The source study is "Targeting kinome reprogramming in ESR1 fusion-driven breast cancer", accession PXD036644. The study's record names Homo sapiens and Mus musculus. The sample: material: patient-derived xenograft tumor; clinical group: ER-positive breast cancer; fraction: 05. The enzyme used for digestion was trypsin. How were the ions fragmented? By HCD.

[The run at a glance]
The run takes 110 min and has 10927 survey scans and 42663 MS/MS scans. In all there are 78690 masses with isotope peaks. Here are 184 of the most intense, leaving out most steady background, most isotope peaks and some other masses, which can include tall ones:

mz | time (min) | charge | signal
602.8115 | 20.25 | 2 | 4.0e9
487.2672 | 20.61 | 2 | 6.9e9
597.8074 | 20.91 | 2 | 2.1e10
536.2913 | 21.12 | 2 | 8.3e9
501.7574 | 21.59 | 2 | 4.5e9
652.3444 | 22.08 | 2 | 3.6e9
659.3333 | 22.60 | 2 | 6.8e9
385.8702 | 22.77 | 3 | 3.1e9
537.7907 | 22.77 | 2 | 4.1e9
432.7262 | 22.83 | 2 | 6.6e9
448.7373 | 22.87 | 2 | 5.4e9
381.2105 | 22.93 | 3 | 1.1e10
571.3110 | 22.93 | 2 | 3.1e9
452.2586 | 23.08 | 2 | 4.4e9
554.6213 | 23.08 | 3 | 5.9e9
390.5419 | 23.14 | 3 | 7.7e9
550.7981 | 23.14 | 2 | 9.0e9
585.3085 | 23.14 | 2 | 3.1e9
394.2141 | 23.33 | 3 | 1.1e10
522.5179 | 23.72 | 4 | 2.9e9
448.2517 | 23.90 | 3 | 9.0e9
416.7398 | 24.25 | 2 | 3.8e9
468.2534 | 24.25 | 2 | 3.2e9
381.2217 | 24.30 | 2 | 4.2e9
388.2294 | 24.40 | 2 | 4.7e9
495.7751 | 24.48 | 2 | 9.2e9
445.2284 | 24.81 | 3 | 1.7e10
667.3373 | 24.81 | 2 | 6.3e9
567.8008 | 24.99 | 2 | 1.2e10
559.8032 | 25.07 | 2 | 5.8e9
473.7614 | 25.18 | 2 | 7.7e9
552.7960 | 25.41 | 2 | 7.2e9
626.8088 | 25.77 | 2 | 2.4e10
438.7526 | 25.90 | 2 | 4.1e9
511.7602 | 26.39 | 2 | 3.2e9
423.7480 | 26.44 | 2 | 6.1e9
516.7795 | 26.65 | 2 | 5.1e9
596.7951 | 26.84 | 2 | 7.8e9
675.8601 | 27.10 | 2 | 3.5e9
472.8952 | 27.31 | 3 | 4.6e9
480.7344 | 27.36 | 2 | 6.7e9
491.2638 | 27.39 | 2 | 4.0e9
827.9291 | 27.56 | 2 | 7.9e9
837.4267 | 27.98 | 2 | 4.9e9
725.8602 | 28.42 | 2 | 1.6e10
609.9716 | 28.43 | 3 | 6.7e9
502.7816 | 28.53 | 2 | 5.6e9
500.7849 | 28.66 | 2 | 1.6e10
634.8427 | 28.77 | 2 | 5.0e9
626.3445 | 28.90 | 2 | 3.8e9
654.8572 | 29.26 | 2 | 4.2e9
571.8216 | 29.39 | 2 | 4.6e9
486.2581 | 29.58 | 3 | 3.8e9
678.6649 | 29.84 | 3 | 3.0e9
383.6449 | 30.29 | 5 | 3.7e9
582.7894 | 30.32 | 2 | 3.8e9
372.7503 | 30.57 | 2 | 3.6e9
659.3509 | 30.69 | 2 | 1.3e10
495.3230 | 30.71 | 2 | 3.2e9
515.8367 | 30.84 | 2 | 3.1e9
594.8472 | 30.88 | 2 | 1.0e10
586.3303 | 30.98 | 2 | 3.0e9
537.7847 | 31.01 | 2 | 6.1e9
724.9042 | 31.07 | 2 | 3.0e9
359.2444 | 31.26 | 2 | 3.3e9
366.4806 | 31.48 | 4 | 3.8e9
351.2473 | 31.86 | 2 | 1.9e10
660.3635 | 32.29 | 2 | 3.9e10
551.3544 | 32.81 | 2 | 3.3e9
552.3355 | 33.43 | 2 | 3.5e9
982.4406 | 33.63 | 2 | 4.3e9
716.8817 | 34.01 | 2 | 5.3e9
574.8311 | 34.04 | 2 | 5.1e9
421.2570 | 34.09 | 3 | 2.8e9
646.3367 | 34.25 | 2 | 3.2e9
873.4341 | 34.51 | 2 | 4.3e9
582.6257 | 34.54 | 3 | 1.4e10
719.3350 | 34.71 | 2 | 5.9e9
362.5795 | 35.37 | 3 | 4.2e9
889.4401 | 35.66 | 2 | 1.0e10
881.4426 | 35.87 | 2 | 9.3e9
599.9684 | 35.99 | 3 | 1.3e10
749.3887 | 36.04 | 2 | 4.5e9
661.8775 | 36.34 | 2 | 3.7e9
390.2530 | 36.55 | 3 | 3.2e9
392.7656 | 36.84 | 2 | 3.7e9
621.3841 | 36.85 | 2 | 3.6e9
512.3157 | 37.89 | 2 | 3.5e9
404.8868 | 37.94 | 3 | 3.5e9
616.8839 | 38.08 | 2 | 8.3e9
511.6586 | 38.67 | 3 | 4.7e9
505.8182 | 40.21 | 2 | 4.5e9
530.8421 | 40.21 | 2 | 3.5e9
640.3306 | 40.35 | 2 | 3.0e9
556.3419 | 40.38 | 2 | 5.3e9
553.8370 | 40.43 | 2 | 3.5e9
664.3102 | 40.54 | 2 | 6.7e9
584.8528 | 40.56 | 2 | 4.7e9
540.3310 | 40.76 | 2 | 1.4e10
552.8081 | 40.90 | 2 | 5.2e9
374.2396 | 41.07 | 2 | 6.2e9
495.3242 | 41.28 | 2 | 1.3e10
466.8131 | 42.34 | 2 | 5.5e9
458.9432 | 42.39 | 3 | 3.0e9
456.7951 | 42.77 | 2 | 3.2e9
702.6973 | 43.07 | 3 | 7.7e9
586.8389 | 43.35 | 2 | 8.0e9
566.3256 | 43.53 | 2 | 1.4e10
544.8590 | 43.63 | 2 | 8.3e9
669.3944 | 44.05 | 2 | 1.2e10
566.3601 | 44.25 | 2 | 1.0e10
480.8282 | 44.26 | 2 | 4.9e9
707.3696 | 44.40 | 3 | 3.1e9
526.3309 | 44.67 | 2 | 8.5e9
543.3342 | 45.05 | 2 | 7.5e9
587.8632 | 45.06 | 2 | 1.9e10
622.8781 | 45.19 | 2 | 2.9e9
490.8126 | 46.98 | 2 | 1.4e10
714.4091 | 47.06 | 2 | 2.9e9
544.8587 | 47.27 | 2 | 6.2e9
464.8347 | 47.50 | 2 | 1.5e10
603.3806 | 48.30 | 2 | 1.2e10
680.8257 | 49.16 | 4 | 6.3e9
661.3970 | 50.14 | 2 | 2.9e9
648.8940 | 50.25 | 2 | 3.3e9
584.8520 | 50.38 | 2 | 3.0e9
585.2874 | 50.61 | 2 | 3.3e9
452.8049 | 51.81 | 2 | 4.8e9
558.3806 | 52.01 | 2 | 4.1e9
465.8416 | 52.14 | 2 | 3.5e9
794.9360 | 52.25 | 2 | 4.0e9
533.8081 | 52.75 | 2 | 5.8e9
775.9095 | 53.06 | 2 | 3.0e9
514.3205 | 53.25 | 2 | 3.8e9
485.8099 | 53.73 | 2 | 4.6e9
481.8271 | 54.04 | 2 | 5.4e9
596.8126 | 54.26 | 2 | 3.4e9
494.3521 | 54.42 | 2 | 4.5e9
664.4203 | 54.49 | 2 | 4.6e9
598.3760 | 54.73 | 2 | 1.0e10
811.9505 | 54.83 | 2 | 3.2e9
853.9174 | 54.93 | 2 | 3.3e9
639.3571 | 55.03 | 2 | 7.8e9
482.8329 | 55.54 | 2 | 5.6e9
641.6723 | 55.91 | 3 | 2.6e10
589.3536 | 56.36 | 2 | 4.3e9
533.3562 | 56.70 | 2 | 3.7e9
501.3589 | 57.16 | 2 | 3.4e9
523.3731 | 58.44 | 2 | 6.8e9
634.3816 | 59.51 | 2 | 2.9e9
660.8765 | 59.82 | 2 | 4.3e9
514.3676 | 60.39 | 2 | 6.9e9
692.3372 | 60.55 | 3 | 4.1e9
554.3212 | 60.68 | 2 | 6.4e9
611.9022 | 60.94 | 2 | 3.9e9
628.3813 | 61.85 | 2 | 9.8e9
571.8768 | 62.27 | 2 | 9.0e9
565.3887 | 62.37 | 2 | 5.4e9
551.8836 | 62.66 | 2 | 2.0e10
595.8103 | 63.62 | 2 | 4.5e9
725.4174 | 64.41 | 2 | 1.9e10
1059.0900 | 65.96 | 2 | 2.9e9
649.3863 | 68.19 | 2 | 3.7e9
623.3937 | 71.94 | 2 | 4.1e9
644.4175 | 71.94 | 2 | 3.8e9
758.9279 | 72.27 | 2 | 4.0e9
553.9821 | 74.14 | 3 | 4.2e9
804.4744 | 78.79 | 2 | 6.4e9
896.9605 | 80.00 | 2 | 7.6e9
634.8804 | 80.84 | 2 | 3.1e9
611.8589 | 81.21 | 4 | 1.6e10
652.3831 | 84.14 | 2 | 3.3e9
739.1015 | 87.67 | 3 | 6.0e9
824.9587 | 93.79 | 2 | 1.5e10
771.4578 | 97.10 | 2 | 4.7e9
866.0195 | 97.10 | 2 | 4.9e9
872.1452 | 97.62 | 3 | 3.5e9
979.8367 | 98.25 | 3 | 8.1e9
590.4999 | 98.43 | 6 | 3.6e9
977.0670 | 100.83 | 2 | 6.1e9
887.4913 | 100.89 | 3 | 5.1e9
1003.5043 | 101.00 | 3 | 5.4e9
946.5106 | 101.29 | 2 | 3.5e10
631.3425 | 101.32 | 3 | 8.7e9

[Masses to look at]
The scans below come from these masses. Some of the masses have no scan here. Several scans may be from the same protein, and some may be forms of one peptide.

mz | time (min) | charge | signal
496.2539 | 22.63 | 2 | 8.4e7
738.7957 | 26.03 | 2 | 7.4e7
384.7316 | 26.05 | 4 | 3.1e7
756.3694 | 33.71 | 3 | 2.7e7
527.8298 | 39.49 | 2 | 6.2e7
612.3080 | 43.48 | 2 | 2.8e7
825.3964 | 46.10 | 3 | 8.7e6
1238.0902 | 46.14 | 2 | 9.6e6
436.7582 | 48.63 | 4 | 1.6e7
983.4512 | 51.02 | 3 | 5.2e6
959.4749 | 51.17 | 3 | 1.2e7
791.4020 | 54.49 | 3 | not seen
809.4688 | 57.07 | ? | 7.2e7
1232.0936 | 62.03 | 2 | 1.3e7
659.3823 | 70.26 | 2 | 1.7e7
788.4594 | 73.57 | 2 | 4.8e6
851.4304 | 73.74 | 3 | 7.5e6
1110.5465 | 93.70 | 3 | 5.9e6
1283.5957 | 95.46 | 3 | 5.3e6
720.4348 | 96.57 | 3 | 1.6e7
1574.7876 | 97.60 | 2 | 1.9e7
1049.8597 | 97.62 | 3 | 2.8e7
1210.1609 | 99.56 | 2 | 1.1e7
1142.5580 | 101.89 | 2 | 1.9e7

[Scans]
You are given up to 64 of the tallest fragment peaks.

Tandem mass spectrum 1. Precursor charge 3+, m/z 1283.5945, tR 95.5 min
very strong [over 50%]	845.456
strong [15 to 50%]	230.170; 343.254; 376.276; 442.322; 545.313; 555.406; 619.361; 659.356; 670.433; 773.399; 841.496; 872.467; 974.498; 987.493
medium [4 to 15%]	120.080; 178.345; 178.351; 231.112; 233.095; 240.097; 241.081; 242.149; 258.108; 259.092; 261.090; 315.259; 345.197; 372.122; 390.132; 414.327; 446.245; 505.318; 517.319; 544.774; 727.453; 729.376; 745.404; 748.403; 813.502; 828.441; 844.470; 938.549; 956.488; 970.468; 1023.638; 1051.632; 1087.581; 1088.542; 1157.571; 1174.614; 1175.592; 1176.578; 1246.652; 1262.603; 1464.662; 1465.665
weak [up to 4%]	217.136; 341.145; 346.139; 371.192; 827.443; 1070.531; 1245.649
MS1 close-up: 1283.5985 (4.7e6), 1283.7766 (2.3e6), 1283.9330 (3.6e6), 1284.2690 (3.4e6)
Fragment annotation:
- immonium F, 120.080
- whole tag, 230.170
- internal TM, 233.095
- internal QE-H2O, 240.097
- internal EE-H2O, 241.081
- internal LQ, 242.149
- internal QE, 258.108
- internal EE, 259.092
- internal EM, 261.090
- internal PEN, 341.145
- b1+, 345.197
- internal LQE, 371.192
- internal EME-H2O, 372.122
- y1+, 376.276
- internal EME, 390.132
- b2+, 446.245
- y2+, 505.318
- a3+, 517.319
- b3+, 545.313
- y3+, 619.361
- b4+, 659.356
- a5+, 745.404
- y4+, 748.403
- b5+, 773.399
- y5-H2O+, 827.443
- y5-H2O+ M+1, 828.441
- a6+, 844.470
- y5+, 845.456
- b6+, 872.467
- y6-H2O+, 956.488
- b7-NH3+, 970.468
- y6+, 974.498
- b7+, 987.493
- b8-H2O+, 1070.531
- y7+, 1087.581
- b8+, 1088.542
- b9-H2O+, 1157.571
- y8+, 1174.614
- y9+, 1245.649
- y9+ M+1, 1246.652
- b10+, 1262.603
- b12+, 1464.662
- b12+ M+1, 1465.665
Suggested sequence: [TMT6plex]-DTVNNVDTSSSDFTMLQEMEEASLEPENEK[TMT6plex] isolated at M+1
Est. probability: 0.95
Source protein: Scaffold attachment factor B1 (Safb, D3YXK2, Mus musculus)

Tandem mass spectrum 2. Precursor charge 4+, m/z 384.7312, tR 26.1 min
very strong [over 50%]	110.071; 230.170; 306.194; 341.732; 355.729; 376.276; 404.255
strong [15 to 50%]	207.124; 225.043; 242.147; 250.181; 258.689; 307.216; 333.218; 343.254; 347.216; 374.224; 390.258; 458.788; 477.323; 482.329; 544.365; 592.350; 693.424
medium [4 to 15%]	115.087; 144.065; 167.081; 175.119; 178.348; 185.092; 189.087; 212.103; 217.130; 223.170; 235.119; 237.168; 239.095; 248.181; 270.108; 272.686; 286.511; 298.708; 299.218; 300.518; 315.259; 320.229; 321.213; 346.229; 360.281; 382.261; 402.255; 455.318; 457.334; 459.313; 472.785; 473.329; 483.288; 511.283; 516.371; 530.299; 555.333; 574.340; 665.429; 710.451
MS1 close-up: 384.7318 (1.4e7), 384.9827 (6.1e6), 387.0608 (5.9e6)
Fragment annotation:
- immonium H, 110.071
- internal PH-CO, 207.124
- internal PN, 212.103
- whole tag, 230.170
- internal PH, 235.119
- b2++, 250.181
- b3++, 298.708
- a1+, 315.259
- b1+, 343.254
- b4-NH3++, 347.216
- b4++, 355.729
- y1+, 376.276
- b5++, 404.255
- y2-H2O+, 459.313
- b6++, 472.785
- y2+, 477.323
- b2-NH3+, 482.329
- b7++, 530.299
- y3-H2O+, 574.340
- y3+, 592.350
- b4-NH3+, 693.424
- b4+, 710.451
Suggested sequence: [TMT6plex]-IRPNPHDTK[TMT6plex]
Est. probability: 0.99
Source protein: DNA excision repair protein ERCC-5 (ERCC5, P28715)

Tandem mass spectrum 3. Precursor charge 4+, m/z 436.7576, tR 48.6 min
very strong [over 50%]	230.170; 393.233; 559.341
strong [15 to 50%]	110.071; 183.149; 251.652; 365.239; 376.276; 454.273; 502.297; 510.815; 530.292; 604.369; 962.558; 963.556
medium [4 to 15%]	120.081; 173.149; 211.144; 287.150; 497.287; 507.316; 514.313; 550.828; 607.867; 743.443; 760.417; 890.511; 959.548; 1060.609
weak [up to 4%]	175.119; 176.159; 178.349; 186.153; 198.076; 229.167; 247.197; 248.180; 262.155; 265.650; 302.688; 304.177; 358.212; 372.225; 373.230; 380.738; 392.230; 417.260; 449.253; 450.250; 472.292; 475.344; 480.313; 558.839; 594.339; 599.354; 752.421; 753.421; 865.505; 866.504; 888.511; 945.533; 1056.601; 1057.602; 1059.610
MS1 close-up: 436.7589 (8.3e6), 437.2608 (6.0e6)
Fragment annotation:
- immonium H, 110.071
- immonium F, 120.081
- internal PI-CO, 183.149
- internal PI, 211.144
- whole tag, 230.170
- b2++, 265.650
- y3++, 302.688
- internal FR, 304.177
- internal PIF, 358.212
- a1+, 365.239
- y4-NH3++, 372.225
- y7+++, 373.230
- y1+, 376.276
- y4++, 380.738
- b1+, 393.233
- internal IFR, 417.260
- y5++, 454.273
- a2+, 502.297
- y2+, 507.316
- y6++, 510.815
- internal PIFR, 514.313
- b2+, 530.292
- y7-NH3++, 550.828
- y7++, 559.341
- a3+, 599.354
- y3+, 604.369
- y8++, 607.867
- y4-NH3+, 743.443
- y5-NH3+, 890.511
Suggested sequence: [TMT6plex]-YHPPIFRPMK[TMT6plex]
Est. probability: 0.99
Source protein: NIF3-like protein 1 (NIF3L1, Q9GZT8)

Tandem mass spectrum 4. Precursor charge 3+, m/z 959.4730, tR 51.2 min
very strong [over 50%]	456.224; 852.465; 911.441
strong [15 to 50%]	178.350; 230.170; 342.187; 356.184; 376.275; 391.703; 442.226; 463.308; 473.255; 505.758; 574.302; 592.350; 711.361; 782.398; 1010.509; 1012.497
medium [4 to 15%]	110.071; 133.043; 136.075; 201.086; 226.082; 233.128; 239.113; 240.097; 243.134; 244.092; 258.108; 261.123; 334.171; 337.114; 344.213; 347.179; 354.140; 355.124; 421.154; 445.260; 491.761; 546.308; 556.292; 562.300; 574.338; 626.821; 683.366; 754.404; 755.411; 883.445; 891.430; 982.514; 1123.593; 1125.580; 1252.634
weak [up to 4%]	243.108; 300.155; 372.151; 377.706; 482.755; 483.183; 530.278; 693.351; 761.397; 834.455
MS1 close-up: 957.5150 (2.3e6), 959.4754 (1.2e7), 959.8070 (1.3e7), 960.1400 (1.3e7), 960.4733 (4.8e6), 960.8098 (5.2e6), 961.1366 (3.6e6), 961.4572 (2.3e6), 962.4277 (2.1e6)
Fragment annotation:
- immonium H, 110.071
- immonium C(cam), 133.043
- immonium Y, 136.075
- internal AE, 201.086
- internal NE-H2O, 226.082
- whole tag, 230.170
- internal PY-CO, 233.128
- internal TH, 239.113
- internal EQ-H2O, 240.097
- internal QN, 243.108
- internal LE, 243.134
- internal NE, 244.092
- internal EQ, 258.108
- internal PY, 261.123
- internal AEV, 300.155
- b1+, 344.213
- b4-H2O++, 347.179
- internal QNE-H2O, 354.140
- b4++, 356.184
- internal QNE, 372.151
- y1+, 376.275
- b5++, 391.703
- internal C[Carbamidomethyl]PY, 421.154
- a2+, 445.260
- b6++, 456.224
- y2+, 463.308
- b2+, 473.255
- b7++, 505.758
- a3+, 546.308
- b3-H2O+, 556.292
- b8++, 562.300
- b3+, 574.302
- y3-H2O+, 574.338
- y3+, 592.350
- b9++, 626.821
- a4+, 683.366
- b4-H2O+, 693.351
- b4+, 711.361
- a5+, 754.404
- y4+, 755.411
- b5+, 782.398
- y5-H2O+, 834.455
- y5+, 852.465
- a6+, 883.445
- b6+, 911.441
- a7+, 982.514
- b7+, 1010.509
- y6+, 1012.497
- b8+, 1123.593
- y7+, 1125.580
- b9+, 1252.634
Suggested sequence: [TMT6plex]-NETHAEVLEQQNELC[Carbamidomethyl]PYESK[TMT6plex]
Est. probability: 0.99
Source protein: DNA excision repair protein ERCC-5 (ERCC5, P28715)

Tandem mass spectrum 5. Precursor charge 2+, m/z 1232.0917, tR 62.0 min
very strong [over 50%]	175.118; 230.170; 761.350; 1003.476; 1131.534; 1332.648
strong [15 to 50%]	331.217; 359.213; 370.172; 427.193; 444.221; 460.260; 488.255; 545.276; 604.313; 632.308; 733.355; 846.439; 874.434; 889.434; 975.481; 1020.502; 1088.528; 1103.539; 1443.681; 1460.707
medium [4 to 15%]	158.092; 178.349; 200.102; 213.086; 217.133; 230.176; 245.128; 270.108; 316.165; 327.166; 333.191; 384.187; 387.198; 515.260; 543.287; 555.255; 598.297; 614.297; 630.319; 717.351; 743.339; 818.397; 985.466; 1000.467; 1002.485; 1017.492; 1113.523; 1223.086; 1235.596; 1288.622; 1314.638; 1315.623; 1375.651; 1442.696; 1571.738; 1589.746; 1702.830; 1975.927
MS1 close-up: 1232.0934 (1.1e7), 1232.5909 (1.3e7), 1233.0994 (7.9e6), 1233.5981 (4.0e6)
Fragment annotation:
- y1-NH3+, 158.092
- y1+, 175.118
- internal AQ, 200.102
- internal PD, 213.086
- internal PF-CO, 217.133
- whole tag, 230.170
- internal PF, 245.128
- internal GPD, 270.108
- internal PFA, 316.165
- a1+, 331.217
- b1+, 359.213
- y3-NH3+, 370.172
- y3+, 387.198
- y4-NH3+, 427.193
- y4+, 444.221
- a2+, 460.260
- b2+, 488.255
- internal PFAQA, 515.260
- y5+, 543.287
- b3+, 545.276
- a4+, 604.313
- b4-H2O+, 614.297
- y6+, 630.319
- b4+, 632.308
- y7+, 717.351
- a5+, 733.355
- b5-H2O+, 743.339
- b5+, 761.350
- y8+, 818.397
- a6+, 846.439
- b6+, 874.434
- y9+, 889.434
- a7+, 975.481
- b7-H2O+, 985.466
- y10-NH3+, 1000.467
- b7+, 1003.476
- y10+, 1017.492
- y11+, 1088.528
- a8+, 1103.539
- b8-H2O+, 1113.523
- b8+, 1131.534
- p-H2O++, 1223.086
- y12+, 1235.596
- y13-H2O+, 1314.638
- y13-NH3+, 1315.623
- y13+, 1332.648
- b10+, 1375.651
- y14-H2O+, 1442.696
- y14-NH3+, 1443.681
- y14+, 1460.707
- y15-H2O+, 1571.738
- y15+, 1589.746
- y16+, 1702.830
- y19+, 1975.927
Suggested sequence: [TMT6plex]-EEGSELEQPFAQATSSVGPDR
Est. probability: 0.99
Source protein: Scaffold attachment factor B1 (Safb, D3YXK2, Mus musculus) (or a close relative)

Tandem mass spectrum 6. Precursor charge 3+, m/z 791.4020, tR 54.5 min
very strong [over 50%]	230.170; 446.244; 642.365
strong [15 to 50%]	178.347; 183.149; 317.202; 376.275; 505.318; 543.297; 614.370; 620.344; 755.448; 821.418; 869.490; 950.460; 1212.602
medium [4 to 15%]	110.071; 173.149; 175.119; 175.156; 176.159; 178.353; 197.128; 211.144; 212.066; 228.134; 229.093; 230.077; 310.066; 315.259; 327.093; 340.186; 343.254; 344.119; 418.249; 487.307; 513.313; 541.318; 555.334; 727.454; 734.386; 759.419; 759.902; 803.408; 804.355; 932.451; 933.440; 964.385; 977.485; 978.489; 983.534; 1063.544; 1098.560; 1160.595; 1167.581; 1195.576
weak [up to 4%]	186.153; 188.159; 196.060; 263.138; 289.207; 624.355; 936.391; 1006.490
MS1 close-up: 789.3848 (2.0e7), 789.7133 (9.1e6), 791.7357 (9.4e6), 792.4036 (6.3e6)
Fragment annotation:
- internal PL-CO, 183.149
- internal PV, 197.128
- internal PL, 211.144
- internal IN, 228.134
- internal NN, 229.093
- internal ND, 230.077
- whole tag, 230.170
- a1+, 289.207
- b1+, 317.202
- internal PLE, 340.186
- internal NND, 344.119
- y1+, 376.275
- a2+, 418.249
- b2+, 446.244
- y2-H2O+, 487.307
- y2+, 505.318
- b3+, 543.297
- a4+, 614.370
- y3+, 620.344
- b4-H2O+, 624.355
- b4+, 642.365
- a5+, 727.454
- y4+, 734.386
- b5+, 755.448
- y5-H2O+, 803.408
- y5+, 821.418
- b6+, 869.490
- y6-H2O+, 932.451
- y6-NH3+, 933.440
- y6+, 950.460
- b7+, 983.534
- y7+, 1063.544
- b8+, 1098.560
- y8+, 1160.595
- b9-NH3+, 1195.576
- b9+, 1212.602
Suggested sequence: [TMT6plex]-SEPVINNDNPLESNDEK[TMT6plex]
Est. probability: 0.99
Source protein: Nuclear autoantigen Sp-100 (SP100, P23497)

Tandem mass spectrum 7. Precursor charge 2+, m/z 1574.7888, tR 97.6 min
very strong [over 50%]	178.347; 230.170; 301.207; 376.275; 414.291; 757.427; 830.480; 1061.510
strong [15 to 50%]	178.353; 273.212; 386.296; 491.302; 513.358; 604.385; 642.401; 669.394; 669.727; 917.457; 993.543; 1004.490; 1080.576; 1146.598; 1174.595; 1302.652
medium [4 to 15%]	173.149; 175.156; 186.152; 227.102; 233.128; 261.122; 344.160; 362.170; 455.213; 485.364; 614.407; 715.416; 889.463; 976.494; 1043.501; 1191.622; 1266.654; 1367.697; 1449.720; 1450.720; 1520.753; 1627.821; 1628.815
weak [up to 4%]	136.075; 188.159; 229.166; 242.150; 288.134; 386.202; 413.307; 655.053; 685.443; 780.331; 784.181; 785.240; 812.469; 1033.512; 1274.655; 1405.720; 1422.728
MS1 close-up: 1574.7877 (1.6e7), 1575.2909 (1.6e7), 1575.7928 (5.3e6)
Fragment annotation:
- immonium Y, 136.075
- internal PE, 227.102
- whole tag, 230.170
- internal PY-CO, 233.128
- internal IQ, 242.150
- internal PY, 261.122
- a1+, 273.212
- internal TW, 288.134
- b1+, 301.207
- internal PYT-H2O, 344.160
- internal PYT, 362.170
- y1+, 376.275
- internal SGIQ, 386.202
- a2+, 386.296
- b2+, 414.291
- internal PEID, 455.213
- a3+, 485.364
- y2+, 491.302
- b3+, 513.358
- y3+, 604.385
- a4+, 614.407
- b4+, 642.401
- y4-H2O+, 715.416
- b5+, 757.427
- y5-H2O+, 812.469
- y5+, 830.480
- a6+, 889.463
- b6+, 917.457
- a7+, 976.494
- y6+, 993.543
- b7+, 1004.490
- a8+, 1033.512
- b8-H2O+, 1043.501
- b8+, 1061.510
- y7+, 1080.576
- a9+, 1146.598
- b9+, 1174.595
- y8+, 1266.654
- a10+, 1274.655
- b10+, 1302.652
- y9+, 1367.697
- b11+, 1449.720
- b11+ M+1, 1450.720
- b12+, 1520.753
- y11+, 1627.821
- y11+ M+1, 1628.815
Suggested sequence: [TMT6plex]-AIVEDC[Carbamidomethyl]SGIQFAPYTWSYPEIDK[TMT6plex] isolated at M+1
Est. probability: 0.99
Source protein: Tubulin-specific chaperone C (TBCC, Q15814)

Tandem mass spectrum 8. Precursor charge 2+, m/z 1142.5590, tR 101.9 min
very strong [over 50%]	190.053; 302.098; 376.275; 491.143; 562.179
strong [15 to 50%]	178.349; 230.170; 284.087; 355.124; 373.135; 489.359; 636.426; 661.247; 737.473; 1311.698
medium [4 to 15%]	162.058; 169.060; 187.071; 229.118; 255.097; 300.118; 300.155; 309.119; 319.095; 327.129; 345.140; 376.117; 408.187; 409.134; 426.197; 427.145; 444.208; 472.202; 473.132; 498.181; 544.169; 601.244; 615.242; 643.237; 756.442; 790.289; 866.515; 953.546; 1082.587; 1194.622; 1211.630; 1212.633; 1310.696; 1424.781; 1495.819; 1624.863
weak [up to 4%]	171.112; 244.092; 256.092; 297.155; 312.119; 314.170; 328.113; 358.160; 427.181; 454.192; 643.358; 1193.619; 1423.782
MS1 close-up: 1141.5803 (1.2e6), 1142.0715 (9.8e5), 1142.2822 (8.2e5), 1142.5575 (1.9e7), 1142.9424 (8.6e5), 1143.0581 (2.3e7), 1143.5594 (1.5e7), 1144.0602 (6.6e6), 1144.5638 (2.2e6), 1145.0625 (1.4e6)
Fragment annotation:
- a1+, 162.058
- internal EG-H2O, 169.060
- internal AV, 171.112
- internal EG, 187.071
- b1+, 190.053
- internal VE, 229.118
- whole tag, 230.170
- internal GDA, 244.092
- b2-CH4SO+, 255.097
- internal EGD-H2O, 284.087
- internal AVE, 300.155
- internal EGD, 302.098
- b3-CH4SO+, 312.119
- internal EAI, 314.170
- b2+, 319.095
- internal VEE, 358.160
- internal EGDA, 373.135
- b3+, 376.117
- y1+, 376.275
- b4-CH4SO+, 427.145
- b4-H2O+, 473.132
- y2+, 489.359
- b4+, 491.143
- b5-CH4SO+, 498.181
- b5-H2O+, 544.169
- b5+, 562.179
- y3+, 636.426
- b6-H2O+, 643.237
- b6+, 661.247
- y4+, 737.473
- b7+, 790.289
- y5+, 866.515
- y6+, 953.546
- y7+, 1082.587
- y8-H2O+, 1193.619
- y8-H2O+ M+1, 1194.622
- y8+, 1211.630
- y8+ M+1, 1212.633
- y9+, 1310.696
- y9+ M+1, 1311.698
- y10+, 1423.782
- y10+ M+1, 1424.781
Suggested sequence: [Acetyl]-M[Oxidation]EGDAVEAIVEESETFIK[TMT6plex]
Est. probability: 0.99
Source protein: Transcriptional repressor CTCF (CTCF, P49711)

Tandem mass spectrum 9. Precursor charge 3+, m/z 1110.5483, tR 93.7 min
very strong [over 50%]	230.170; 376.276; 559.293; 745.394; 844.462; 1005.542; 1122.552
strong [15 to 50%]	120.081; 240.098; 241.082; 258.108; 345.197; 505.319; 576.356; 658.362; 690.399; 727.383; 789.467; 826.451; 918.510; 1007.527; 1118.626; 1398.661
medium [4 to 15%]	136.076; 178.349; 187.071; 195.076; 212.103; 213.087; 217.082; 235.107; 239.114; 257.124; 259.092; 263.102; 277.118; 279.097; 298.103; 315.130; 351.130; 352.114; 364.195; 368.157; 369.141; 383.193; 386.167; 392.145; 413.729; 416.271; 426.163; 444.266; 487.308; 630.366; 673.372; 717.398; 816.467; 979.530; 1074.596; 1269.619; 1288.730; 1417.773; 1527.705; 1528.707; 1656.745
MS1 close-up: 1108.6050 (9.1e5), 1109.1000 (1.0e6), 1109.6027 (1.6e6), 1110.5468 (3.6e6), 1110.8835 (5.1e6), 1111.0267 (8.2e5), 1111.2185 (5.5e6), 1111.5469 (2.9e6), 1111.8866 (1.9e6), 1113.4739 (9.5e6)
Fragment annotation:
- immonium F, 120.081
- immonium Y, 136.076
- internal EG, 187.071
- internal SE, 217.082
- whole tag, 230.170
- internal DF-CO, 235.107
- internal EQ-H2O, 240.098
- internal EE-H2O, 241.082
- internal QQ, 257.124
- internal EQ, 258.108
- internal EE, 259.092
- internal DF, 263.102
- internal FE, 277.118
- internal YD, 279.097
- internal QEG, 315.130
- b1+, 345.197
- internal EQQ-H2O, 368.157
- y1+, 376.276
- internal EQQ, 386.167
- internal DFE, 392.145
- a2+, 416.271
- internal YDF, 426.163
- b2+, 444.266
- y2-H2O+, 487.308
- y2+, 505.319
- b3+, 559.293
- y3+, 576.356
- a4+, 630.366
- b4+, 658.362
- y4-NH3+, 673.372
- y4+, 690.399
- a5+, 717.398
- b5-H2O+, 727.383
- b5+, 745.394
- y5+, 789.467
- a6+, 816.467
- b6-H2O+, 826.451
- b6+, 844.462
- y6+, 918.510
- a7+, 979.530
- y7+, 1005.542
- b7+, 1007.527
- y8+, 1118.626
- b8+, 1122.552
- b9+, 1269.619
- y10+, 1288.730
- b10+, 1398.661
- y11+, 1417.773
- b11+, 1527.705
- b11+ M+1, 1528.707
- b12+, 1656.745
Suggested sequence: [TMT6plex]-DVDVSVYDFEEEQQEGLLSEVNAEK[TMT6plex]
Est. probability: 0.99
Source protein: Transcriptional repressor CTCF (CTCF, P49711)

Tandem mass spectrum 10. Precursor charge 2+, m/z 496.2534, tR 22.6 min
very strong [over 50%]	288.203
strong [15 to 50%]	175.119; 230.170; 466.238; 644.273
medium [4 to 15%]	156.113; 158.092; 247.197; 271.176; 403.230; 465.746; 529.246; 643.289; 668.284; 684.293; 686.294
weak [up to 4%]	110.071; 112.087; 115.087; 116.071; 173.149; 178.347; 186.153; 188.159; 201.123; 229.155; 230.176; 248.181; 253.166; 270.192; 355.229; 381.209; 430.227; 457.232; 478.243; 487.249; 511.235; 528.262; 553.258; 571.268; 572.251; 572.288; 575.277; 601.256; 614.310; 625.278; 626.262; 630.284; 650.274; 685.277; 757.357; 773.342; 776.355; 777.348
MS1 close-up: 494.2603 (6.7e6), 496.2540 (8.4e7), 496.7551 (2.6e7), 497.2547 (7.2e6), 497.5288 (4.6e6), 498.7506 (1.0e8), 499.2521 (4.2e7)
Fragment annotation: none made
Suggested sequence: not identified

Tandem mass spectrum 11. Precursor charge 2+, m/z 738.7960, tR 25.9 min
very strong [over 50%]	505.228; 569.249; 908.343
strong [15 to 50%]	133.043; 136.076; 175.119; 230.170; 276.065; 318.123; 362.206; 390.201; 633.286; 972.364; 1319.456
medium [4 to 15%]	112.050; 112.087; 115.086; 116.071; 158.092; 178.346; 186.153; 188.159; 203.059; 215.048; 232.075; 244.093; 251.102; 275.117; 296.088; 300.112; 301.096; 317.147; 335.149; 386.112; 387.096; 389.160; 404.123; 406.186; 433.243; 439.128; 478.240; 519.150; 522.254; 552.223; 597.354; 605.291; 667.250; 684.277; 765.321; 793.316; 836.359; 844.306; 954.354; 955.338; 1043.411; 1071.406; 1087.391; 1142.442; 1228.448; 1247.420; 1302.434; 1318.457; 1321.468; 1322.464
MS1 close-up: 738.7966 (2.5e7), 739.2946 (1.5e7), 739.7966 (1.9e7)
Fragment annotation:
- immonium R-NH3, 112.087
- immonium C(cam), 133.043
- immonium Y, 136.076
- y1-NH3+, 158.092
- y1+, 175.119
- whole tag, 230.170
- internal AC[Carbamidomethyl], 232.075
- internal DQ, 244.093
- internal C[Carbamidomethyl]D, 276.065
- y2-NH3+, 318.123
- y2+, 335.149
- a1+, 362.206
- y3-NH3+, 389.160
- b1+, 390.201
- internal DQC[Carbamidomethyl], 404.123
- y3+, 406.186
- internal C[Carbamidomethyl]DY, 439.128
- b2+, 505.228
- internal DQC[Carbamidomethyl]D, 519.150
- y4-NH3+, 552.223
- y4+, 569.249
- a3+, 605.291
- b3+, 633.286
- y5-NH3+, 667.250
- y5+, 684.277
- a4+, 765.321
- b4+, 793.316
- y6+, 844.306
- b5+, 908.343
- y7-H2O+, 954.354
- y7-NH3+, 955.338
- y7+, 972.364
- a6+, 1043.411
- b6+, 1071.406
- y8+, 1087.391
- b7+, 1142.442
Suggested sequence: [TMT6plex]-C[Carbamidomethyl]DQC[Carbamidomethyl]DYAC[Carbamidomethyl]R
Est. probability: 0.99
Source protein: Transcriptional repressor CTCF (CTCF, P49711)

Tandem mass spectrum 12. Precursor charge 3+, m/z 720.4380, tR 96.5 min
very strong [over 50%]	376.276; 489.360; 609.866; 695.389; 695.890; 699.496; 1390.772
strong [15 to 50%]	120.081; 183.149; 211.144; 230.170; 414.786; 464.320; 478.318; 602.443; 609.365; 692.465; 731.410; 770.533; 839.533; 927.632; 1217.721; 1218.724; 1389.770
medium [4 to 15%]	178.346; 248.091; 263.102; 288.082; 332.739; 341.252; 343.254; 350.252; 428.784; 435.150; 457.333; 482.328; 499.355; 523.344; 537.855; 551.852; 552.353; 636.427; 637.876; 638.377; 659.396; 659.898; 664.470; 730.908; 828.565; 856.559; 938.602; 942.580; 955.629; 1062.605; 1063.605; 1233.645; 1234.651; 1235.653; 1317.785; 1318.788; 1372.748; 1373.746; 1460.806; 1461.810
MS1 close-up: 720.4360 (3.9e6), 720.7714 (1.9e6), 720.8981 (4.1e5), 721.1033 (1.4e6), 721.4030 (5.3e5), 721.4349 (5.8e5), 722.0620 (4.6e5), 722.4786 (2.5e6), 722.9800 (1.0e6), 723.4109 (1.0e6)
Fragment annotation:
- immonium F, 120.081
- internal PI-CO, 183.149
- internal PI, 211.144
- whole tag, 230.170
- internal FD, 263.102
- internal DGD, 288.082
- b1+, 343.254
- y4++, 350.252
- y1+, 376.276
- b5++, 428.784
- internal FDGD, 435.150
- b6++, 478.318
- b2-NH3+, 482.328
- y2+, 489.360
- b2+, 499.355
- b7++, 551.852
- b7++ M+1, 552.353
- y3+, 602.443
- b8++, 609.365
- b8++ M+1, 609.866
- b9++, 637.876
- b9++ M+1, 638.377
- b4-NH3+, 692.465
- b10++, 695.389
- b10++ M+1, 695.890
- y4+, 699.496
- b11++, 730.908
- b11++ M+1, 731.410
- y5+, 770.533
- a5+, 828.565
- b5-NH3+, 839.533
- b5+, 856.559
- a6+, 927.632
- b6-NH3+, 938.602
- y7+, 942.580
- b6+, 955.629
- b8+, 1217.721
- b8+ M+1, 1218.724
- b10-NH3+, 1372.748
- b10-NH3+ M+1, 1373.746
- b10+, 1389.770
- b10+ M+1, 1390.772
- b11+, 1460.806
- b11+ M+1, 1461.810
Suggested sequence: [TMT6plex]-IRPIFVFDGDAPLLK[TMT6plex]
Est. probability: 0.99
Source protein: DNA excision repair protein ERCC-5 (ERCC5, P28715)

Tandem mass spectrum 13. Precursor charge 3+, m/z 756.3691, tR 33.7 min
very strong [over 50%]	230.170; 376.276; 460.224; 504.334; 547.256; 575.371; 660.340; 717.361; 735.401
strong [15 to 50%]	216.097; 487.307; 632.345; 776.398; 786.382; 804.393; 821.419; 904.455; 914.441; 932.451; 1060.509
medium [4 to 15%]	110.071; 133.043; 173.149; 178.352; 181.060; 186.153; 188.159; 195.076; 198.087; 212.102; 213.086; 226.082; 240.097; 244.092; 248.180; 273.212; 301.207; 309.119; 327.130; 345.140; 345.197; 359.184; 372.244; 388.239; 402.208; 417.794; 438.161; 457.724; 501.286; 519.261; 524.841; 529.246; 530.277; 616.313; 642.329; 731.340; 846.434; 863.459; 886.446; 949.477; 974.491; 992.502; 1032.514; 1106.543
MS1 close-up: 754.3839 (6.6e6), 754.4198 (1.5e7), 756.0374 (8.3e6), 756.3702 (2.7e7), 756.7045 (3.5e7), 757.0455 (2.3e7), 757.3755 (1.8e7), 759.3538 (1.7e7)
Fragment annotation:
- immonium C(cam), 133.043
- internal SQ-H2O, 198.087
- internal SQ, 216.097
- internal NE-H2O, 226.082
- whole tag, 230.170
- internal NE, 244.092
- internal TNE-H2O, 327.130
- internal TNE, 345.140
- b1+, 345.197
- y1+, 376.276
- b2+, 460.224
- y2-NH3+, 487.307
- y2+, 504.334
- a3+, 519.261
- b3-H2O+, 529.246
- b3+, 547.256
- y3+, 575.371
- a4+, 632.345
- b4-H2O+, 642.329
- b4+, 660.340
- b5+, 717.361
- y4+, 735.401
- a6+, 776.398
- b6-H2O+, 786.382
- b6+, 804.393
- y5-NH3+, 846.434
- y5+, 863.459
- a7+, 904.455
- b7-H2O+, 914.441
- b7+, 932.451
- y6-H2O+, 974.491
- y6+, 992.502
- a8+, 1032.514
- b8+, 1060.509
- y7+, 1106.543
Suggested sequence: [TMT6plex]-DDSLGSQQTNEQC[Carbamidomethyl]AQK[TMT6plex]
Est. probability: 0.99
Source protein: Nuclear autoantigen Sp-100 (SP100, P23497)

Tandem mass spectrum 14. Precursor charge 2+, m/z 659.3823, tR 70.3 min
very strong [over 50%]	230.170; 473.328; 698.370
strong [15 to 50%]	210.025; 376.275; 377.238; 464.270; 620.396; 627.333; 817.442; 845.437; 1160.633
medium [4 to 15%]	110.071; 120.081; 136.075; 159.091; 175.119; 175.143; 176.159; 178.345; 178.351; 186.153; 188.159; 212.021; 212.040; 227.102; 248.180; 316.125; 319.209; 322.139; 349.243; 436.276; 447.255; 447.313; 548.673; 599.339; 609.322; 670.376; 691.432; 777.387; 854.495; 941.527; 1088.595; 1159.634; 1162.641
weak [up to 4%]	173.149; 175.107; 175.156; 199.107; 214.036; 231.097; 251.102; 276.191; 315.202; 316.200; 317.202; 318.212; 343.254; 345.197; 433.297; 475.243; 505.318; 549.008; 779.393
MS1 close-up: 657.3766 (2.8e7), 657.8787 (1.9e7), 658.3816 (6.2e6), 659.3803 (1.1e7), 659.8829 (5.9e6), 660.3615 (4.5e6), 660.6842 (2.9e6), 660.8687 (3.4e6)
Fragment annotation:
- immonium F, 120.081
- immonium Y, 136.075
- whole tag, 230.170
- internal SY, 251.102
- internal SYA, 322.139
- a1+, 349.243
- y1+, 376.275
- b1+, 377.238
- a2+, 436.276
- b2+, 464.270
- y2+, 473.328
- a3+, 599.339
- b3-H2O+, 609.322
- y3+, 620.396
- b3+, 627.333
- a4+, 670.376
- y4+, 691.432
- b4+, 698.370
- a5+, 817.442
- b5+, 845.437
- y5+, 854.495
- y6+, 941.527
Suggested sequence: [TMT6plex]-FSYAFPK[TMT6plex]
Est. probability: 0.99
Source protein: Monocarboxylate transporter 4 (SLC16A3, O15427) (or a close relative)

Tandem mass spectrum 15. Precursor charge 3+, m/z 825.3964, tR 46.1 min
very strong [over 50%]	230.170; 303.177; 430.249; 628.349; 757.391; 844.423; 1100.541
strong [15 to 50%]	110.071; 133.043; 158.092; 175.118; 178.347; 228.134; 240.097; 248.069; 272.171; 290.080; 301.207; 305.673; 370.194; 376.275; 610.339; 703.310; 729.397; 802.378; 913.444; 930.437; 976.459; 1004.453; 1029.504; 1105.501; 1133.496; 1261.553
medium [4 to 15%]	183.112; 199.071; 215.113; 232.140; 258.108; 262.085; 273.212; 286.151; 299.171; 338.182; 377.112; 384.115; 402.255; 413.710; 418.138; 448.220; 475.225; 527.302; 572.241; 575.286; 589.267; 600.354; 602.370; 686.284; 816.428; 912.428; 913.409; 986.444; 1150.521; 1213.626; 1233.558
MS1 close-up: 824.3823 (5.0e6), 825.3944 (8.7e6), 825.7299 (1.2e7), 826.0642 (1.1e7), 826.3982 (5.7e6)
Fragment annotation:
- immonium C(cam), 133.043
- y1-NH3+, 158.092
- y1+, 175.118
- y2-NH3+, 215.113
- internal VQ, 228.134
- whole tag, 230.170
- y2+, 232.140
- internal EQ-H2O, 240.097
- internal SC[Carbamidomethyl], 248.069
- internal EQ, 258.108
- internal C[Carbamidomethyl]E-CO, 262.085
- a1+, 273.212
- y3-NH3+, 286.151
- internal C[Carbamidomethyl]E, 290.080
- internal AVQ, 299.171
- b1+, 301.207
- y3+, 303.177
- internal ESC[Carbamidomethyl], 377.112
- a2+, 402.255
- internal C[Carbamidomethyl]EQ, 418.138
- b2+, 430.249
- y5+, 475.225
- b3+, 527.302
- y6-NH3+, 572.241
- y6+, 589.267
- a4+, 600.354
- b4-H2O+, 610.339
- b4+, 628.349
- y7-NH3+, 686.284
- y7+, 703.310
- a5+, 729.397
- b5+, 757.391
- y8+, 802.378
- a6+, 816.428
- b6+, 844.423
- y9-H2O+, 912.428
- y9-NH3+, 913.409
- y9+, 930.437
- a7+, 976.459
- b7-H2O+, 986.444
- b7+, 1004.453
- y10+, 1029.504
- y11+, 1100.541
- a8+, 1105.501
- b8+, 1133.496
- y12+, 1213.626
- a9+, 1233.558
- b9+, 1261.553
Suggested sequence: [TMT6plex]-AEPTESC[Carbamidomethyl]EQIAVQVNNGDAGR
Est. probability: 0.99
Source protein: Nuclear autoantigen Sp-100 (SP100, P23497)

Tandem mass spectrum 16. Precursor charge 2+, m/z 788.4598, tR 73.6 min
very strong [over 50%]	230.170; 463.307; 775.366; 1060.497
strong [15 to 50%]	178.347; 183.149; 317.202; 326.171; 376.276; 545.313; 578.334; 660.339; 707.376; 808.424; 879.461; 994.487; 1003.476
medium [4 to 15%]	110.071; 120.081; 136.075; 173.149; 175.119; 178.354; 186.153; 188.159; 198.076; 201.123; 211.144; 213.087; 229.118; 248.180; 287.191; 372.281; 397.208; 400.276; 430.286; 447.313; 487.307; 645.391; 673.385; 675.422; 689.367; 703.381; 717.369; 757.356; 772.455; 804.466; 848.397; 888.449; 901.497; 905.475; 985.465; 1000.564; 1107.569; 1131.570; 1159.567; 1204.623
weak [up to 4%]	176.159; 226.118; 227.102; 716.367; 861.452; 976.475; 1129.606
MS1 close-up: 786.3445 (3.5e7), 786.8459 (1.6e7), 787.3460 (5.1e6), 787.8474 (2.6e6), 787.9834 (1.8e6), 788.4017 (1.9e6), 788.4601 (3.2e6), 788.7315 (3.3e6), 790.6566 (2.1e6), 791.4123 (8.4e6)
Fragment annotation:
- whole tag, 230.170
- b1+, 287.191
- a2+, 372.281
- y1+, 376.276
- b2+, 400.276
- y2-NH3+, 430.286
- y2+, 447.313
- b3+, 487.307
- y7++, 545.313
- a4+, 645.391
- b4+, 673.385
- y4+, 675.422
- b5+, 772.455
- y5+, 804.466
- b6+, 901.497
- b7+, 1000.564
- b8+, 1129.606
Suggested sequence: [TMT6plex]-GISWVEVEAK[TMT6plex]
Est. probability: 0.99
Source protein: Transcription termination factor 1 (TTF1, Q15361)

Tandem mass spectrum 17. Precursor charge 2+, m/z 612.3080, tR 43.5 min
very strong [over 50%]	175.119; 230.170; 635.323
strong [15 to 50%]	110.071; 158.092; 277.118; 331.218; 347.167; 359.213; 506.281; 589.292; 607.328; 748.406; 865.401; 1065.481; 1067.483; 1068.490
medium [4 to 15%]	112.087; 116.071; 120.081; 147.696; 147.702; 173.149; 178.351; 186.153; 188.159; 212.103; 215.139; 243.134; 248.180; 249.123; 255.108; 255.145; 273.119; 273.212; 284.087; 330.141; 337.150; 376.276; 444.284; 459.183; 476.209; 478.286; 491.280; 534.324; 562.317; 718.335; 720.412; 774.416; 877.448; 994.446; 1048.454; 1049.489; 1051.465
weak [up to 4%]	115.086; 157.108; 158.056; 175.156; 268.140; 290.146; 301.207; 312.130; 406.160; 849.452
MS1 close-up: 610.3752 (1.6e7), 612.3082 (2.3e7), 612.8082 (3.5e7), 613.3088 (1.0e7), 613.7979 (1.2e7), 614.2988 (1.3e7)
Fragment annotation:
- immonium R-NH3, 112.087
- immonium F, 120.081
- y1-H2O+, 157.108
- y1-NH3+, 158.092
- y1+, 175.119
- internal EI-CO, 215.139
- whole tag, 230.170
- internal EI, 243.134
- internal FE-CO, 249.123
- y2-NH3+, 273.119
- internal FE, 277.118
- y2+, 290.146
- y3-NH3+, 330.141
- a1+, 331.218
- y3+, 347.167
- b1+, 359.213
- y4-NH3+, 459.183
- y4+, 476.209
- a2+, 478.286
- b2+, 506.281
- y5+, 589.292
- a3+, 607.328
- b3+, 635.323
- y6+, 718.335
- a4+, 720.412
- b4+, 748.406
- a5+, 849.452
- y7+, 865.401
- b5+, 877.448
- b7+, 1049.489
Suggested sequence: [TMT6plex]-EFEIEGDR
Est. probability: 0.99
Source protein: Nuclear autoantigen Sp-100 (SP100, P23497)

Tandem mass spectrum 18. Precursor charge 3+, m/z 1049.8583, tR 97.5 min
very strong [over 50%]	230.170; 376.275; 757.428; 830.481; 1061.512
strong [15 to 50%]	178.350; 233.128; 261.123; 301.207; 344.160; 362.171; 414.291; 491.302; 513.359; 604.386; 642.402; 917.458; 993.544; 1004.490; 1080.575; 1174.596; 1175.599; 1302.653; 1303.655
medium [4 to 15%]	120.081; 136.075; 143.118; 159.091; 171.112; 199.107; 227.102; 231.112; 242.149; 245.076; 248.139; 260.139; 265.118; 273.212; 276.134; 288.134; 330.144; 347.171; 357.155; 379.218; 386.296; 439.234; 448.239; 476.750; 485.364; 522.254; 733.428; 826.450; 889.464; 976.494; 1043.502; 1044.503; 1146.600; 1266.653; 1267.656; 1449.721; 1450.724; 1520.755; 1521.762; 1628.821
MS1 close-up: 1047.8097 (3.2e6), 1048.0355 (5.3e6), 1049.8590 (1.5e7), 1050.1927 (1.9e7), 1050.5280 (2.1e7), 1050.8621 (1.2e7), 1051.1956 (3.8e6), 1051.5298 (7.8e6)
Fragment annotation:
- immonium F, 120.081
- immonium Y, 136.075
- internal GI-CO, 143.118
- immonium W, 159.091
- internal GI, 171.112
- internal PE-CO, 199.107
- internal PE, 227.102
- whole tag, 230.170
- internal PY-CO, 233.128
- internal IQ, 242.149
- internal ED, 245.076
- internal QF-CO, 248.139
- internal TW-CO, 260.139
- internal PY, 261.123
- internal YT, 265.118
- a1+, 273.212
- internal QF, 276.134
- internal TW, 288.134
- b1+, 301.207
- internal PYT-H2O, 344.160
- internal QFA, 347.171
- internal PYT, 362.171
- y1+, 376.275
- a2+, 386.296
- b2+, 414.291
- a3+, 485.364
- y2+, 491.302
- b3+, 513.359
- y3+, 604.386
- b4+, 642.402
- y4+, 733.428
- b5+, 757.428
- y5+, 830.481
- a6+, 889.464
- b6+, 917.458
- a7+, 976.494
- y6+, 993.544
- b7+, 1004.490
- b8-H2O+, 1043.502
- b8-H2O+ M+1, 1044.503
- b8+, 1061.512
- y7+, 1080.575
- a9+, 1146.600
- b9+, 1174.596
- b9+ M+1, 1175.599
- y8+, 1266.653
- b10+, 1302.653
- b10+ M+1, 1303.655
- b11+, 1449.721
- b11+ M+1, 1450.724
- b12+, 1520.755
- b12+ M+1, 1521.762
Suggested sequence: [TMT6plex]-AIVEDC[Carbamidomethyl]SGIQFAPYTWSYPEIDK[TMT6plex]
Est. probability: 0.99
Source protein: Tubulin-specific chaperone C (TBCC, Q15814)

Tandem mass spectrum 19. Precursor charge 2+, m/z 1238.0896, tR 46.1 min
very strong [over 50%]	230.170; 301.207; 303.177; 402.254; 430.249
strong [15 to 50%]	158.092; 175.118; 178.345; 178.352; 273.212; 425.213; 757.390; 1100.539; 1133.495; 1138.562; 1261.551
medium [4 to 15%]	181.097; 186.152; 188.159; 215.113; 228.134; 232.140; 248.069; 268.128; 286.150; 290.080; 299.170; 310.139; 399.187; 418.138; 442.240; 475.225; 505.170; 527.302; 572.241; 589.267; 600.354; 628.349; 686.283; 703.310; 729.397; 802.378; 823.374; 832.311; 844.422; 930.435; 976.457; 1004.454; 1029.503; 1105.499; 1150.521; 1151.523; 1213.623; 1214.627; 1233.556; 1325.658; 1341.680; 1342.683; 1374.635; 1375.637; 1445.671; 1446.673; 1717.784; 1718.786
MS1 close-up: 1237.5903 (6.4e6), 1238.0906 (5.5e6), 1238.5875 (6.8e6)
Fragment annotation:
- y1-NH3+, 158.092
- y1+, 175.118
- y2-NH3+, 215.113
- internal VQ, 228.134
- whole tag, 230.170
- y2+, 232.140
- internal SC[Carbamidomethyl], 248.069
- a1+, 273.212
- y3-NH3+, 286.150
- internal C[Carbamidomethyl]E, 290.080
- internal AVQ, 299.170
- b1+, 301.207
- y3+, 303.177
- a2+, 402.254
- internal C[Carbamidomethyl]EQ, 418.138
- b2+, 430.249
- y5+, 475.225
- internal SC[Carbamidomethyl]EQ, 505.170
- b3+, 527.302
- y6-NH3+, 572.241
- y6+, 589.267
- a4+, 600.354
- b4+, 628.349
- y7-NH3+, 686.283
- y7+, 703.310
- a5+, 729.397
- b5+, 757.390
- y8+, 802.378
- b6+, 844.422
- y9+, 930.435
- a7+, 976.457
- b7+, 1004.454
- y10+, 1029.503
- y11+, 1100.539
- a8+, 1105.499
- b8+, 1133.495
- y12+, 1213.623
- y12+ M+1, 1214.627
- a9+, 1233.556
- b9+, 1261.551
- y13+, 1341.680
- y13+ M+1, 1342.683
- b10+, 1374.635
- b10+ M+1, 1375.637
- b11+, 1445.671
- b11+ M+1, 1446.673
- y16+, 1717.784
- y16+ M+1, 1718.786
Suggested sequence: [TMT6plex]-AEPTESC[Carbamidomethyl]EQIAVQVNNGDAGR isolated at M+1
Est. probability: 0.99
Source protein: Nuclear autoantigen Sp-100 (SP100, P23497)

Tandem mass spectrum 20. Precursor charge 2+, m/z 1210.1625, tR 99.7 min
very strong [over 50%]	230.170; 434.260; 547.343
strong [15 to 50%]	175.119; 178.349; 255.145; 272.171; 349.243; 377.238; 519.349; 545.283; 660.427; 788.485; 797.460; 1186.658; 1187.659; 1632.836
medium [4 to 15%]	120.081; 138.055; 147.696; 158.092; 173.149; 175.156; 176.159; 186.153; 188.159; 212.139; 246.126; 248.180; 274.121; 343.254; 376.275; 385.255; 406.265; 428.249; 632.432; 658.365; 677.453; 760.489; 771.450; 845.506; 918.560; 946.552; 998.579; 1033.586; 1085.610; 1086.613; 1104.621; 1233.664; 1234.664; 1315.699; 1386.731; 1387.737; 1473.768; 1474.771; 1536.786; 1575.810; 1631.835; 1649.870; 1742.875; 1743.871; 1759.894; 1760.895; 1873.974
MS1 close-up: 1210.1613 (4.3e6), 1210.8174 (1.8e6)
Fragment annotation:
- immonium F, 120.081
- y1-NH3+, 158.092
- y1+, 175.119
- whole tag, 230.170
- internal IC[Carbamidomethyl]-CO, 246.126
- y2-NH3+, 255.145
- y2+, 272.171
- internal IC[Carbamidomethyl], 274.121
- a1+, 349.243
- b1+, 377.238
- y3+, 385.255
- a2+, 406.265
- b2+, 434.260
- a3+, 519.349
- y4+, 545.283
- b3+, 547.343
- a4+, 632.432
- y5+, 658.365
- b4+, 660.427
- a5+, 760.489
- y6+, 771.450
- b5+, 788.485
- b6+, 845.506
- a7+, 918.560
- b7+, 946.552
- y9+, 998.579
- b8+, 1033.586
- y10+, 1085.610
- b9-H2O+, 1086.613
- b9+, 1104.621
- y11+, 1186.658
- y11+ M+1, 1187.659
- b10+, 1233.664
- b10+ M+1, 1234.664
- y12+, 1315.699
- y13+, 1386.731
- y13+ M+1, 1387.737
- y14+, 1473.768
- y16+, 1631.835
- y16+ M+1, 1632.836
- y17-NH3+, 1742.875
- y17-NH3+ M+1, 1743.871
- y17+, 1759.894
- y17+ M+1, 1760.895
Suggested sequence: [TMT6plex]-FGLLQGTSAETSGGLLIC[Carbamidomethyl]LPR
Est. probability: 0.99
Source protein: Selenide, water dikinase 2 (SEPHS2, Q99611)

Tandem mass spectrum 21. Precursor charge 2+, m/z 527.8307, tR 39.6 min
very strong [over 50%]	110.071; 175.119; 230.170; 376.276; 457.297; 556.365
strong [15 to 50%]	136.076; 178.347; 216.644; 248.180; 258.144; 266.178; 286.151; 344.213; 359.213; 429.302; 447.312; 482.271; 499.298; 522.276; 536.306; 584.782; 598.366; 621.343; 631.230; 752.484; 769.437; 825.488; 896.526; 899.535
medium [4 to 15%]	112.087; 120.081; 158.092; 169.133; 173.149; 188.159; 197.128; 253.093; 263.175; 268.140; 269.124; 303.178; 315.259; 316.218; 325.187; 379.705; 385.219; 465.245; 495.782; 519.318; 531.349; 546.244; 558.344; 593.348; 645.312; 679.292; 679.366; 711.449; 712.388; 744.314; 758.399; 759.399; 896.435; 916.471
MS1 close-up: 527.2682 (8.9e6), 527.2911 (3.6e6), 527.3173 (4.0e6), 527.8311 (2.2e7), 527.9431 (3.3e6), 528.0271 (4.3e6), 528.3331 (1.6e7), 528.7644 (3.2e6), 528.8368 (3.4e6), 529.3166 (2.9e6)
Fragment annotation:
- immonium R-NH3, 112.087
- y1-NH3+, 158.092
- y1+, 175.119
- whole tag, 230.170
- y2-NH3+, 286.151
- y2+, 303.178
- a1+, 316.218
- internal PVQ, 325.187
- b1+, 344.213
- y3-NH3+, 385.219
- a2+, 429.302
- b2+, 457.297
- y4-NH3+, 482.271
- y4+, 499.298
- p-NH3++, 519.318
- b3+, 556.365
- y5+, 598.366
- y6+, 711.449
- b5+, 752.484
Suggested sequence: [TMT6plex]-NLVPVQR
Est. probability: 0.98
Source protein: Nuclear autoantigen Sp-100 (SP100, P23497) (or a close relative)

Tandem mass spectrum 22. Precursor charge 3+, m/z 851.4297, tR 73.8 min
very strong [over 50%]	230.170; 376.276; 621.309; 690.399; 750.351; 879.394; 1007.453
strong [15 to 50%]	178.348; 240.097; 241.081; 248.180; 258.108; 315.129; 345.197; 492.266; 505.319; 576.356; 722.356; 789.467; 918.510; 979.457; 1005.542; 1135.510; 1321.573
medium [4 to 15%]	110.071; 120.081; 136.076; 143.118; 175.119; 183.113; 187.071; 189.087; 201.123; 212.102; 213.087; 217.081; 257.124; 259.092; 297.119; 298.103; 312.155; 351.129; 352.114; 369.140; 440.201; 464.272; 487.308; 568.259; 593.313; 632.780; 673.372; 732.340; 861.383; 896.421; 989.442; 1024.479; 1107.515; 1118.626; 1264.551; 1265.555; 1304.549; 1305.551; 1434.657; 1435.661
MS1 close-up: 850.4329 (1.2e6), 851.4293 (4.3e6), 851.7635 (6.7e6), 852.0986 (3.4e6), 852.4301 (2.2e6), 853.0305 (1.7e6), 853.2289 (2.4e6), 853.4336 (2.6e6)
Compared with scan 9, the neutral mass is about 777.36 Da lighter. Recurring here: scan 9's y1+, y2+, y3+, y4+, y5+, y6+, y7+ and y8+. Moved by the same mass: scan 9's b9+ to 492.266 (b2+ here), b10+ to 621.309 (b3+ here), b11+ to 750.351 (b4+ here), b12+ to 879.394 (b5+ here).
Fragment annotation:
- immonium F, 120.081
- internal LS-H2O, 183.113
- internal EG, 187.071
- internal SE-CO, 189.087
- internal LS, 201.123
- internal SE, 217.081
- whole tag, 230.170
- internal EQ-H2O, 240.097
- internal EE-H2O, 241.081
- internal QQ, 257.124
- internal EQ, 258.108
- internal EE, 259.092
- internal QEG-H2O, 297.119
- internal QEG, 315.129
- b1+, 345.197
- y1+, 376.276
- a2+, 464.272
- y2-H2O+, 487.308
- b2+, 492.266
- y2+, 505.319
- y3+, 576.356
- a3+, 593.313
- b3+, 621.309
- y4-NH3+, 673.372
- y4+, 690.399
- a4+, 722.356
- b4-H2O+, 732.340
- b4+, 750.351
- y5+, 789.467
- b5-H2O+, 861.383
- b5+, 879.394
- y6+, 918.510
- a6+, 979.457
- b6-H2O+, 989.442
- y7+, 1005.542
- b6+, 1007.453
- a7+, 1107.515
- y8+, 1118.626
- b7+, 1135.510
- b8+, 1264.551
- b8+ M+1, 1265.555
- b9-NH3+, 1304.549
- b9-NH3+ M+1, 1305.551
- b9+, 1321.573
- b10+, 1434.657
- b10+ M+1, 1435.661
Suggested sequence: [TMT6plex]-DFEEEQQEGLLSEVNAEK[TMT6plex]
Est. probability: 0.99
Source protein: Transcriptional repressor CTCF (CTCF, P49711)

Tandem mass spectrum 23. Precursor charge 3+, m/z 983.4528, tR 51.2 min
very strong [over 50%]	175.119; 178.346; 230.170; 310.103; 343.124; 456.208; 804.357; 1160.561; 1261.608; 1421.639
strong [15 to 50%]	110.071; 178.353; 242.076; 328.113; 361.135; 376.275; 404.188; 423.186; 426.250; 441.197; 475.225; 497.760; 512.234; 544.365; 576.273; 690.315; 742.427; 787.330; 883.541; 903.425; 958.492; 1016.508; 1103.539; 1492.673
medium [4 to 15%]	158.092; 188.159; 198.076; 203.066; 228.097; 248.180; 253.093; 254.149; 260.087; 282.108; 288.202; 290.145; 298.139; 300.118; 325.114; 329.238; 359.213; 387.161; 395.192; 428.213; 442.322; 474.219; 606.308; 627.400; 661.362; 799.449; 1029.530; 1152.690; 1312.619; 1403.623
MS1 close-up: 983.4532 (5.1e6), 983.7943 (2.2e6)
Fragment annotation:
- immonium H, 110.071
- y1-NH3+, 158.092
- y1+, 175.119
- whole tag, 230.170
- y2+, 288.202
- b1+, 329.238
- b2+, 442.322
- b7++, 497.760
- b4+, 627.400
- y7+, 661.362
- b5+, 742.427
- y10+, 958.492
- y11+, 1029.530
Suggested sequence: [TMT6plex]-VIGQDHDFSESSEEEAPAEASSGALR isolated at M+1
Est. probability: 0.90
Source protein: Nuclear autoantigen Sp-100 (SP100, P23497)

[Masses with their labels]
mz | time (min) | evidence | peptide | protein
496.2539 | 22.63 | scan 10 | unknown | -
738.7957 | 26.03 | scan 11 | [TMT6plex]-C[Carbamidomethyl]DQC[Carbamidomethyl]DYAC[Carbamidomethyl]R | CTCF
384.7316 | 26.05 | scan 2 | [TMT6plex]-IRPNPHDTK[TMT6plex] | ERCC5
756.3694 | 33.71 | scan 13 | [TMT6plex]-DDSLGSQQTNEQC[Carbamidomethyl]AQK[TMT6plex] | SP100
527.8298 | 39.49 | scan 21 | [TMT6plex]-NLVPVQR | SP100 (or a close relative)
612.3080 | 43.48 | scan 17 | [TMT6plex]-EFEIEGDR | SP100
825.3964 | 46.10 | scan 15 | [TMT6plex]-AEPTESC[Carbamidomethyl]EQIAVQVNNGDAGR | SP100
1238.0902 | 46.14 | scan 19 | [TMT6plex]-AEPTESC[Carbamidomethyl]EQIAVQVNNGDAGR isolated at M+1 | SP100
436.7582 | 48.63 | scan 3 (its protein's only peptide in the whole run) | [TMT6plex]-YHPPIFRPMK[TMT6plex] | NIF3L1 (rests on one peptide)
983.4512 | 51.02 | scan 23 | [TMT6plex]-VIGQDHDFSESSEEEAPAEASSGALR isolated at M+1 | SP100
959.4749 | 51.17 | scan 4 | [TMT6plex]-NETHAEVLEQQNELC[Carbamidomethyl]PYESK[TMT6plex] | ERCC5
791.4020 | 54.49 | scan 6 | [TMT6plex]-SEPVINNDNPLESNDEK[TMT6plex] | SP100
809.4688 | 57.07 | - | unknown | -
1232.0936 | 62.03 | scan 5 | [TMT6plex]-EEGSELEQPFAQATSSVGPDR | Safb (or a close relative)
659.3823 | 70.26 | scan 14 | [TMT6plex]-FSYAFPK[TMT6plex] | SLC16A3 (or a close relative)
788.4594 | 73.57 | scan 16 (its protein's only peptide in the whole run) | [TMT6plex]-GISWVEVEAK[TMT6plex] | TTF1 (rests on one peptide)
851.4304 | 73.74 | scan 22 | [TMT6plex]-DFEEEQQEGLLSEVNAEK[TMT6plex] | CTCF
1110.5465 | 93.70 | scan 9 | [TMT6plex]-DVDVSVYDFEEEQQEGLLSEVNAEK[TMT6plex] | CTCF
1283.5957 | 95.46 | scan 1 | [TMT6plex]-DTVNNVDTSSSDFTMLQEMEEASLEPENEK[TMT6plex] isolated at M+1 | Safb
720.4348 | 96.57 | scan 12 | [TMT6plex]-IRPIFVFDGDAPLLK[TMT6plex] | ERCC5
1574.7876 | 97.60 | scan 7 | [TMT6plex]-AIVEDC[Carbamidomethyl]SGIQFAPYTWSYPEIDK[TMT6plex] isolated at M+1 | TBCC
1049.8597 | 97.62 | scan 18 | [TMT6plex]-AIVEDC[Carbamidomethyl]SGIQFAPYTWSYPEIDK[TMT6plex] | TBCC
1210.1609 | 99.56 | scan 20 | [TMT6plex]-FGLLQGTSAETSGGLLIC[Carbamidomethyl]LPR | SEPHS2
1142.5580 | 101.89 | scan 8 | [Acetyl]-M[Oxidation]EGDAVEAIVEESETFIK[TMT6plex] | CTCF

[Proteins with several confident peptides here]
- Scans 1 and 5: 2 peptides of Scaffold attachment factor B1 (Safb, D3YXK2, Mus musculus). These scans cover residues 187-216 and 232-252 of its 937 residues. 1 of the peptides could also come from a close relative.
- Scans 2, 4 and 12: 3 peptides of DNA excision repair protein ERCC-5 (ERCC5, P28715). These scans cover residues 70-84, 536-555 and 905-913 of its 1186 residues.
- Scans 6, 13, 15, 17, 19, 21 and 23: 6 peptides of Nuclear autoantigen Sp-100 (SP100, P23497). These scans cover residues 98-104, 226-262, 350-366, 399-424 and 642-649 of its 879 residues. 1 of the peptides could also come from a close relative.
- Scans 8, 9, 11 and 22: 4 peptides of Transcriptional repressor CTCF (CTCF, P49711). These scans cover residues 1-18, 220-244 and 497-505 of its 727 residues.